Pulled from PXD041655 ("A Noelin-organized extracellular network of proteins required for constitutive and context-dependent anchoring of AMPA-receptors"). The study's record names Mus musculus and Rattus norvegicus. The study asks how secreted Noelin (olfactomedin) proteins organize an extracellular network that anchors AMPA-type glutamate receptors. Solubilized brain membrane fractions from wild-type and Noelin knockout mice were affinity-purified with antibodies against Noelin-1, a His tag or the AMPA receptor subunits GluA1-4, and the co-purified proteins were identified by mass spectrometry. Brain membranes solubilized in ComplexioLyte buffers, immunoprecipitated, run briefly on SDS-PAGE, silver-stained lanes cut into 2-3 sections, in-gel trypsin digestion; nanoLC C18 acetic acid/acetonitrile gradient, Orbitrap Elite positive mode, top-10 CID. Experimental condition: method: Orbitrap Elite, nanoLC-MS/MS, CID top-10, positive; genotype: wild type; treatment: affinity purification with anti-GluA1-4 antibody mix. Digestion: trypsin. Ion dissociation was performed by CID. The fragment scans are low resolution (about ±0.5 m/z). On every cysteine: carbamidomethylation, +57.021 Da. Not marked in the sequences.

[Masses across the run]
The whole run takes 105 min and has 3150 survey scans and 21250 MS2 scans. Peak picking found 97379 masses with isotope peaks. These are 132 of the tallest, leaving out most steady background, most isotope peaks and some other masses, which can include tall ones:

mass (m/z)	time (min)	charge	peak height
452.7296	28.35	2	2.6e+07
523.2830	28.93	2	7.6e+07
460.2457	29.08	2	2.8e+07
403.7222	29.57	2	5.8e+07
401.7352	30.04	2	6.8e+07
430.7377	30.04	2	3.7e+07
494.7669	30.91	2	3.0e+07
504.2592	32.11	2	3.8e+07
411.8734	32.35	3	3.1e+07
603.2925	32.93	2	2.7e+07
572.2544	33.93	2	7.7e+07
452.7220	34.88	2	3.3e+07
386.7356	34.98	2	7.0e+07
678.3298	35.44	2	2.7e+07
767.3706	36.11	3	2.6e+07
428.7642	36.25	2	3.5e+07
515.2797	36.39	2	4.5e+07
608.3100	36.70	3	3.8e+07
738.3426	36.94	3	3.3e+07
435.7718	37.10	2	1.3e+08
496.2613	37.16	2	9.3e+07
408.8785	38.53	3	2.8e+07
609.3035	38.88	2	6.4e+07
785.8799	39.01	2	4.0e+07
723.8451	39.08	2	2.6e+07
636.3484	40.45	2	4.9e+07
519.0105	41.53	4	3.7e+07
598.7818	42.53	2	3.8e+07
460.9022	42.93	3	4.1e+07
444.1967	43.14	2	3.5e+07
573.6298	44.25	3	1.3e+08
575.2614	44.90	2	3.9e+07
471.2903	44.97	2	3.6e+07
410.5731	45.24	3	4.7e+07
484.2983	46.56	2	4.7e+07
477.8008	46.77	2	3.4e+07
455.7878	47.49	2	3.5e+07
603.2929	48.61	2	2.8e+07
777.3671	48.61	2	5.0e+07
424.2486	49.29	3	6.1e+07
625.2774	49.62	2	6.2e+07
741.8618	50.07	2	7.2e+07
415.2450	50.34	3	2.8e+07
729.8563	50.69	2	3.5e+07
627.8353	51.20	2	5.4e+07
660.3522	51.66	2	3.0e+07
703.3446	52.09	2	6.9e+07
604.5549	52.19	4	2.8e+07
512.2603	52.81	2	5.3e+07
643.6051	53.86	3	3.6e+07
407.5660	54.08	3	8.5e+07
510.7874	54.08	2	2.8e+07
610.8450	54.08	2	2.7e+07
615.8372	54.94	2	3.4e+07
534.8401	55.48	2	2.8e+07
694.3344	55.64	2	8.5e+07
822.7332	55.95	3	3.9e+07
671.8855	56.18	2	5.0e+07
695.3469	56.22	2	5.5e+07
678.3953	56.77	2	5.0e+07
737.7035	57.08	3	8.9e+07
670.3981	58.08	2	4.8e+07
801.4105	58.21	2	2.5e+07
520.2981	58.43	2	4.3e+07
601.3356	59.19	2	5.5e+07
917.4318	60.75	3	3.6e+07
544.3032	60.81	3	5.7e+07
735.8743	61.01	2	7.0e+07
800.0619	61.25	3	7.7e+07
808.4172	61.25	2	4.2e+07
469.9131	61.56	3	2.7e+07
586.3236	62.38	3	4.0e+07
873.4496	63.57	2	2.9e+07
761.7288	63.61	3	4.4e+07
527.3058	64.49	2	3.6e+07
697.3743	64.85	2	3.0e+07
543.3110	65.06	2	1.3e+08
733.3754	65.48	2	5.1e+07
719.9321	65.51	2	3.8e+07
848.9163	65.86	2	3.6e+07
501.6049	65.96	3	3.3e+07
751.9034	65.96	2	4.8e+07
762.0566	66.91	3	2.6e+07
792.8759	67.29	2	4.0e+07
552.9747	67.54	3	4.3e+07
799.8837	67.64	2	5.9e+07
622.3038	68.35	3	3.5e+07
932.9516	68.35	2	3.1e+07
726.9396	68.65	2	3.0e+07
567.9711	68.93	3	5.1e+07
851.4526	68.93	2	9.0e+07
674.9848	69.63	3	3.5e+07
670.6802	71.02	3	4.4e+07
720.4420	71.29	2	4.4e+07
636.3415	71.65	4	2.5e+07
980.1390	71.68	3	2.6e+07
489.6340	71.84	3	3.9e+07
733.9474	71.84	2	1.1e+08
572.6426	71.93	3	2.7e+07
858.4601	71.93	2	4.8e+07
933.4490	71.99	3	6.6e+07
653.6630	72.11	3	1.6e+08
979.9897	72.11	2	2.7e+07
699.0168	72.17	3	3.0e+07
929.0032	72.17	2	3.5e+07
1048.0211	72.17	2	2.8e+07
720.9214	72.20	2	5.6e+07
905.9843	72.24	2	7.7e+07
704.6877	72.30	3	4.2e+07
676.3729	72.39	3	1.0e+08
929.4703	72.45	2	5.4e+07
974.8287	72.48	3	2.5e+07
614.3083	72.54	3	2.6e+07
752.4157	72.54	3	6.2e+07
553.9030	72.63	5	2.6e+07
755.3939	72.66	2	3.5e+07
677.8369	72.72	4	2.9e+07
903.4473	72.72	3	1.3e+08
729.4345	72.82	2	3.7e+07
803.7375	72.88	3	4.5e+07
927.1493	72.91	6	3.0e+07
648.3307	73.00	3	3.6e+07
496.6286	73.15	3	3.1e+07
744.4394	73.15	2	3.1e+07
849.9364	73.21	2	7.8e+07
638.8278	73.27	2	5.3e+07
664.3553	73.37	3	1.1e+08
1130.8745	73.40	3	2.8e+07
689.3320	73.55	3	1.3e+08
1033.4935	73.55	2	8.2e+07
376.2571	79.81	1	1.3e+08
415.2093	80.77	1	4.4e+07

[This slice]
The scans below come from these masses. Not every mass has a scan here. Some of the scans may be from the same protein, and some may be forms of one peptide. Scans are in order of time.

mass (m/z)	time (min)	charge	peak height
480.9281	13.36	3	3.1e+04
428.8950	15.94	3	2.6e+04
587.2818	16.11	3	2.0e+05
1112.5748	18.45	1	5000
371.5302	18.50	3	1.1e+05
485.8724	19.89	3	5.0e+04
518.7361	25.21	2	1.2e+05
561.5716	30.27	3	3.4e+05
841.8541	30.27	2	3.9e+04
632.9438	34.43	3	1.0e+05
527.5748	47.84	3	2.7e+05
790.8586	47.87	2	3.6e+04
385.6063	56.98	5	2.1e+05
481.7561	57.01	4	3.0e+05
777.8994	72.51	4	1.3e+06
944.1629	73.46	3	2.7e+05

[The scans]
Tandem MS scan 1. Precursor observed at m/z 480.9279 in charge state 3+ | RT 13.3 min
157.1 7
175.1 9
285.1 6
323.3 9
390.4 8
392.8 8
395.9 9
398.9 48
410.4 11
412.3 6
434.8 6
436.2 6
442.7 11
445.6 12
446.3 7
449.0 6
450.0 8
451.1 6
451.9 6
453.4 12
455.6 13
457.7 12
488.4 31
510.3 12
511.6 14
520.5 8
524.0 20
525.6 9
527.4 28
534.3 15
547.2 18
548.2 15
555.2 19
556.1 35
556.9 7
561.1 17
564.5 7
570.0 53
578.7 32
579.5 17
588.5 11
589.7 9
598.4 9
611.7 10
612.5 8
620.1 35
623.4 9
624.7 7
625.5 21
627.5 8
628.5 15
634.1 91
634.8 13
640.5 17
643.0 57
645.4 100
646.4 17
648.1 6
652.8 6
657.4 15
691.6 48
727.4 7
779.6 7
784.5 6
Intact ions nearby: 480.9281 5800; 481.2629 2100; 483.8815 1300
Peaks accounted for:
y1	175.1
y6	645.4
y6++	323.3
y8++	457.7
y10++	578.7
y11++	643.0
b4	527.4
b5	640.5
b6++	398.9
b9++	534.3
b10++	570.0
b11++	634.1
y7-NH3	784.5
b4-NH3	510.3
b5-NH3	623.4
y6 M+1	646.4
Top candidate: RQNQLRPSSAQR [99%]

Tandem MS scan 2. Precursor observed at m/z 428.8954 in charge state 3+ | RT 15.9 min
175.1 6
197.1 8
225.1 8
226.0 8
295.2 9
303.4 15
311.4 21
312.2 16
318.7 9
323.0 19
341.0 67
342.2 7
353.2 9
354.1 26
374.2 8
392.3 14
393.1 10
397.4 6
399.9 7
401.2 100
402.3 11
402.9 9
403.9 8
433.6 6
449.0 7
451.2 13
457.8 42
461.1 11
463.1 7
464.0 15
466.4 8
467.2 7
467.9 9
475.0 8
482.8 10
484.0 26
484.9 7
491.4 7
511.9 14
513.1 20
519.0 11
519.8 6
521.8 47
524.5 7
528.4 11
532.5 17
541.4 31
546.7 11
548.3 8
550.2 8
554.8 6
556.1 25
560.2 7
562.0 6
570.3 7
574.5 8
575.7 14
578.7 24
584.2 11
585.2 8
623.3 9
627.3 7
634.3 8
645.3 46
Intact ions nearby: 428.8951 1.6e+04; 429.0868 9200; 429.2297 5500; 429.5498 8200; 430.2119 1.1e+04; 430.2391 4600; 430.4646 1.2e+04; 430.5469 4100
Relative to scan 1, the neutral mass is about 156.10 Da lighter. Recurring here: scan 1's y1, y6, y8++ and y10++.
Peaks accounted for:
y1	175.1
y3	374.2
y4	461.1
y5	548.3
y6	645.3
y7++	401.2
y8++	457.8
y9++	521.8
y10++	578.7
b3-H2O	353.2
Top candidate: QNQLRPSSAQR [99%]

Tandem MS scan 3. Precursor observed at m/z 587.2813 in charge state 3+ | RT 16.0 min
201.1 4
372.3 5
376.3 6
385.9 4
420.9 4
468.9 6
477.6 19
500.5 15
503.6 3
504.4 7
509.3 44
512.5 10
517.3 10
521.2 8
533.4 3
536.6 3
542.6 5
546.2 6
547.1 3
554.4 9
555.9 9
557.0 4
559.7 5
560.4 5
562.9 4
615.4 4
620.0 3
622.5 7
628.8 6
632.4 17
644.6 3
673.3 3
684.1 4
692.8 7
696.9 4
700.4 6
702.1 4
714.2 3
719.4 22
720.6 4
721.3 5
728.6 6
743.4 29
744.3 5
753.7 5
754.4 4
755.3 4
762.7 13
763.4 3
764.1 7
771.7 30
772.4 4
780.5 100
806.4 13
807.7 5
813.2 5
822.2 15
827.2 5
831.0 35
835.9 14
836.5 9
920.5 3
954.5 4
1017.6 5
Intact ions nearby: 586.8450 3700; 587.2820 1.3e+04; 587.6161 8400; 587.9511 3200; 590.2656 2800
Peaks accounted for:
y4	376.3
y5	504.4
y6	632.4
y7	719.4
y8	806.4
y9	920.5
y10	1017.6
y10++	509.3
y12++	622.5
y13++	700.4
y14++	780.5
y15++	831.0
y15+++	554.4
b2	201.1
b4	517.3
b6	743.4
b8	954.5
b8++	477.6
b9++	521.2
b11++	628.8
b12++	692.8
y6-NH3	615.4
y10-H2O++	500.5
b9-H2O++	512.5
b10-H2O++	555.9
b6 M+1	744.3
Top candidate: VTCRPEPNSSQQAASK [99%]

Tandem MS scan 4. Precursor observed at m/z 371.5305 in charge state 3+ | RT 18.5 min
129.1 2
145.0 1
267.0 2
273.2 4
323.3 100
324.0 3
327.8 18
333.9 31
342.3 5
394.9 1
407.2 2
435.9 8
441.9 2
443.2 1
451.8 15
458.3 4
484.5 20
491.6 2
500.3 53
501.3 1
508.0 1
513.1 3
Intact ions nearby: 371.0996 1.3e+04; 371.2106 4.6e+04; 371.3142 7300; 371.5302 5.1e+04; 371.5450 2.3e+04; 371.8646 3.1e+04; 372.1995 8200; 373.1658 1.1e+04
Peaks accounted for:
y4++	273.2
y7++	451.8
y8++	500.3
b6++	342.3
y8-H2O+++	327.8
Top candidate: LPNNEDRVR [99%]

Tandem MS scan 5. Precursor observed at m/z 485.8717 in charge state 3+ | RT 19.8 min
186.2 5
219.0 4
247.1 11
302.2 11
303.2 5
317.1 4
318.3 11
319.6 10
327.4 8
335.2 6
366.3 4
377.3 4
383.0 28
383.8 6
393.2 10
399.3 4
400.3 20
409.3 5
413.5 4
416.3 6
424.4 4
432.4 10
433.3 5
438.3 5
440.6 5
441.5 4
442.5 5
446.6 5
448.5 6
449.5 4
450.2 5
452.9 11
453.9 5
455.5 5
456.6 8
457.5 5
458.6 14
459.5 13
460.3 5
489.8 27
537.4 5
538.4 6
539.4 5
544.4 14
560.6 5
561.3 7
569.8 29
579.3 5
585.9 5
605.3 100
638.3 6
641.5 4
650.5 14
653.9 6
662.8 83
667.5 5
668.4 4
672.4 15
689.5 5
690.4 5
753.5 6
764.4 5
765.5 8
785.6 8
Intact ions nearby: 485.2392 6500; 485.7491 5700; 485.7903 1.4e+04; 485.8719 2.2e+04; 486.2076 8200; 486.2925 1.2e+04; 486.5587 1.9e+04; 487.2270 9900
Peaks accounted for:
y3	400.3
y4	537.4
y5	638.3
y6	753.5
y8++	489.8
y9++	569.8
y10++	605.3
y11++	662.8
b2	247.1
b3	318.3
y7-H2O++	432.4
Top candidate: MDACPQDTHPQR [99%]

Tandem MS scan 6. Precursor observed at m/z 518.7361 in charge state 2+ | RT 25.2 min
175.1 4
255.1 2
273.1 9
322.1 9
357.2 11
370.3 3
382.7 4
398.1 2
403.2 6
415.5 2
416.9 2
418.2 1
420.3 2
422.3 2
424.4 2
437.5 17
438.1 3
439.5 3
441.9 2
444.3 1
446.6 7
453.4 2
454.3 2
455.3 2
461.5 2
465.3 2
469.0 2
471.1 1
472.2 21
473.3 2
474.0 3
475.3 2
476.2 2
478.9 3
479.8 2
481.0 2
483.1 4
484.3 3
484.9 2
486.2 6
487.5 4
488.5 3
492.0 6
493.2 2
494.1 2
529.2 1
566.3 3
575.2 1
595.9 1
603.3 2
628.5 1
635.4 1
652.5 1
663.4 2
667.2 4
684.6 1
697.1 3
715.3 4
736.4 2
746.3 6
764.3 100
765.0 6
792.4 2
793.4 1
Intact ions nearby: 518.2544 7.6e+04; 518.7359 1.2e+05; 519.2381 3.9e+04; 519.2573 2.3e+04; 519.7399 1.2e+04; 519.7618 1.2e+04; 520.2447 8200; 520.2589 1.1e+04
Peaks accounted for:
y1	175.1
y2	322.1
y4	566.3
y5	667.2
y6	764.3
b3	273.1
b4	370.3
b7	715.3
y6-H2O	746.3
b3-H2O	255.1
y3 or y7-H2O++	437.5
Top candidate: SGQPTEDFR [99%]

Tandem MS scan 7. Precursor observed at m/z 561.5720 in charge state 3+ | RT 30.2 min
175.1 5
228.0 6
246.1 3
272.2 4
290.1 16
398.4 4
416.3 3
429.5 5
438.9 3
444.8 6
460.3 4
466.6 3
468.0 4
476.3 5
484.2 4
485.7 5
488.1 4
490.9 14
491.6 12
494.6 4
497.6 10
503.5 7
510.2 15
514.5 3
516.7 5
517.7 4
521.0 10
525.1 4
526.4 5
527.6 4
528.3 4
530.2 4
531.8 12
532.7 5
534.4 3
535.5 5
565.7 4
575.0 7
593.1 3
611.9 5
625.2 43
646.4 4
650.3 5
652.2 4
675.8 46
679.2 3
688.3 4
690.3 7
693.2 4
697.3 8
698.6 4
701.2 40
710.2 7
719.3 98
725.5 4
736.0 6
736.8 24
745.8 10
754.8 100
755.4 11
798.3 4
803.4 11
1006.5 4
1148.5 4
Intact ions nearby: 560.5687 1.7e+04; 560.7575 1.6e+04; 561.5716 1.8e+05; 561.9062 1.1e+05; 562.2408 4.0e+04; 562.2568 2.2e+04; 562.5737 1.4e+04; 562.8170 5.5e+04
Peaks accounted for:
y2	290.1
y4	476.3
y8++	510.2
y9	1148.5
y10++	625.2
y11++	675.8
y12++	719.3
y14++	798.3
b3	246.1
b13++	697.3
y13-H2O+++	497.6
b3-H2O	228.0
b14-H2O++ or y13-H2O++	745.8
y13++ or b14++	754.8
Top candidate: SSASTTEFHCVADDR [99%]

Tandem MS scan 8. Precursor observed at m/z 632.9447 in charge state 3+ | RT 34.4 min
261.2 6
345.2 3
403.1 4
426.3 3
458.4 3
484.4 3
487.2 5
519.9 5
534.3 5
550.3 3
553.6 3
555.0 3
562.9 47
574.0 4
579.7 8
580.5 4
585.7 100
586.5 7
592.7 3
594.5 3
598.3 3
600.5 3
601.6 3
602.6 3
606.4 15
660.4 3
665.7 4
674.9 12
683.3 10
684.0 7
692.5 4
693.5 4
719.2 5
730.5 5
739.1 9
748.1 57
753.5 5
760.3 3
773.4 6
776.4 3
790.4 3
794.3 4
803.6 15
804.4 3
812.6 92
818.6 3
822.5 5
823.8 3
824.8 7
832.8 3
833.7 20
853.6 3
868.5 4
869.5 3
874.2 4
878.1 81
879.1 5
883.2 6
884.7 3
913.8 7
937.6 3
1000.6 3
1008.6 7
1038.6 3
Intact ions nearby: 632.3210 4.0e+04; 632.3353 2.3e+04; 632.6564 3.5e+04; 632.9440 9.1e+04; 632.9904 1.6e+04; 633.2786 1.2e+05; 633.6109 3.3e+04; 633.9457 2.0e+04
Peaks accounted for:
y8++	534.3
y9++	562.9
y11++	683.3
y12++	748.1
y13++	812.6
y14++	878.1
y14+++	585.7
b4	403.1
b7	773.4
y12-H2O++	739.1
y13-H2O++	803.6
y14-H2O+++	579.7
Top candidate: AAMEEQLGTCQDMEKR [99%]

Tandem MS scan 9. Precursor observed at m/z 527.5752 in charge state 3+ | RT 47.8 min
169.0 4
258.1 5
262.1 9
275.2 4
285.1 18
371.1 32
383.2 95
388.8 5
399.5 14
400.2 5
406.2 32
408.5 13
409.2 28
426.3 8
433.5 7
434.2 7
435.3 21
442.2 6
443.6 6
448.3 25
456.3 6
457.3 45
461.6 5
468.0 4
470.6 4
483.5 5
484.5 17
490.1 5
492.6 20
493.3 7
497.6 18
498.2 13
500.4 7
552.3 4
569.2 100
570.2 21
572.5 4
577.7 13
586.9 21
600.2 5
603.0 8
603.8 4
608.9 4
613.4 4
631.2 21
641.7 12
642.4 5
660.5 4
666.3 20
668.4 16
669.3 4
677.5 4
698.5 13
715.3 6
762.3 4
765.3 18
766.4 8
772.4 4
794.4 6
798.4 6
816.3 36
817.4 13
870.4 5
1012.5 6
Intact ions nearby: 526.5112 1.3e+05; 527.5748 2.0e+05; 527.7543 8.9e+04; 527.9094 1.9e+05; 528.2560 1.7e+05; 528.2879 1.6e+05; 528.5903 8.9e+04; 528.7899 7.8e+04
Peaks accounted for:
y2	262.1
y3	409.2
y4	569.2
y4++	285.1
y5	668.4
y6	765.3
y6++	383.2
b5	600.2
b6	715.3
b7	816.3
b7++	408.5
b8++	457.3
b9	1012.5
b10++	586.9
b11++	660.5
b8-H2O++	448.3
b10-H2O++	577.7
y4 M+1	570.2
y5 M+1	669.3
y6 M+1	766.4
b7 M+1	817.4
Top candidate: SFHVEDTPVCFSR [99%]

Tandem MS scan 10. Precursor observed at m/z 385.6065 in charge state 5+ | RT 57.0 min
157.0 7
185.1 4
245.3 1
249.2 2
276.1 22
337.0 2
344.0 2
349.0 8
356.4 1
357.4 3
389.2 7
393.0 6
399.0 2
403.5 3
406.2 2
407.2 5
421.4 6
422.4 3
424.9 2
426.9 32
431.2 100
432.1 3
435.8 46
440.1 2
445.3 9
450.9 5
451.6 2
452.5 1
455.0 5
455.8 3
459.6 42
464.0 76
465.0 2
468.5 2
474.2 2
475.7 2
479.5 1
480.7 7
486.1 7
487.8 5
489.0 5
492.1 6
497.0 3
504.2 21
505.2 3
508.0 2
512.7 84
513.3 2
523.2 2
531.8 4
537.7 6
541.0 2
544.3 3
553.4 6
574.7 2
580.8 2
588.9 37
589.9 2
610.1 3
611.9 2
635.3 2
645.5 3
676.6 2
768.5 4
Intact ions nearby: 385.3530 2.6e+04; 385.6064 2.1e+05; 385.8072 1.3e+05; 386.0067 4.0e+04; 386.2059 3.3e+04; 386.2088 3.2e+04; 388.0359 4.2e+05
Peaks accounted for:
y2	276.1
y3	389.2
y4	504.2
b2	185.1
b10++	588.9
b13++	768.5
b13+++	512.7
y4 M+1	505.2
Top candidate: ALEHAFKLEHIMDLTR [99%]

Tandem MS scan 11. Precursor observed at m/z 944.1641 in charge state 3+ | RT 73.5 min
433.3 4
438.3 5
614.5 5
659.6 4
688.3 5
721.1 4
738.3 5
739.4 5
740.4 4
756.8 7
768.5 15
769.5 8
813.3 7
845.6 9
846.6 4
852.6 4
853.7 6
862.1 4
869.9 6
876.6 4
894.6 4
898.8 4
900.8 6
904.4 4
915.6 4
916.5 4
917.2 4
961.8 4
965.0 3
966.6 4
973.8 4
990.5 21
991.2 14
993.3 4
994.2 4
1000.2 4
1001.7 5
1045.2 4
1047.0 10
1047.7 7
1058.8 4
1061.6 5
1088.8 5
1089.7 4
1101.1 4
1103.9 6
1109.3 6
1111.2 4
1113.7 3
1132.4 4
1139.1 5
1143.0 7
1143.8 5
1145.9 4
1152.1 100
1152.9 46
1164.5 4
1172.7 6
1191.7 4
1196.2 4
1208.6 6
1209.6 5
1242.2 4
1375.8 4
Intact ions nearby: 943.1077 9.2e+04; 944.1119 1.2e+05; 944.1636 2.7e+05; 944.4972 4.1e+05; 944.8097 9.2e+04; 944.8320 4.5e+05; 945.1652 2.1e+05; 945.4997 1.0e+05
Peaks accounted for:
y4	433.3
y8	845.6
y18++	990.5
y19++	1047.0
y21++	1152.1
y21+++	768.5
b7	739.4
y8 M+1	846.6
Top candidate: [Gln->pyro-Glu]-QSGCLPLLIQLLHGNDKDSVLLGNSR [99%]

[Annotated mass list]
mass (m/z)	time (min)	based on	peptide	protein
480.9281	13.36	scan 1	RQNQLRPSSAQR	Apc
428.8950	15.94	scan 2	QNQLRPSSAQR	Apc
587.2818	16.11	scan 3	VTCRPEPNSSQQAASK	Apc
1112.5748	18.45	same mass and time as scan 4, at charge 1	LPNNEDRVR	Apc
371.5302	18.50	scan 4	LPNNEDRVR	Apc
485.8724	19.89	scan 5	MDACPQDTHPQR	Jph3
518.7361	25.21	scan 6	SGQPTEDFR	Jph3
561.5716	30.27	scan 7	SSASTTEFHCVADDR	Apc
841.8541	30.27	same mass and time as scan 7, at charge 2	SSASTTEFHCVADDR	Apc
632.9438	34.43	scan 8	AAMEEQLGTCQDMEKR	Apc
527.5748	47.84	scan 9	SFHVEDTPVCFSR	Apc
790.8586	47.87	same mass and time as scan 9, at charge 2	SFHVEDTPVCFSR	Apc
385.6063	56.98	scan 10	ALEHAFKLEHIMDLTR	Dync1h1
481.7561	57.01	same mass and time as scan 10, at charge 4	ALEHAFKLEHIMDLTR	Dync1h1
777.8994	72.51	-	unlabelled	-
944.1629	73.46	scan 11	[Gln->pyro-Glu]-QSGCLPLLIQLLHGNDKDSVLLGNSR	Apc

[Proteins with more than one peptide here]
- Scans 1, 2, 3, 4, 7, 8, 9 and 11: 8 peptides of Adenomatous polyposis coli protein (Apc, Q61315). These scans cover residues 196-211, 347-372, 903-917, 1226-1237, 1825-1833, 1892-1907 and 2010-2022 of its 2845 residues.
- Scans 5 and 6: 2 peptides of Junctophilin-3 (Jph3, Q9ET77). These scans cover residues 549-557 and 621-632 of its 744 residues.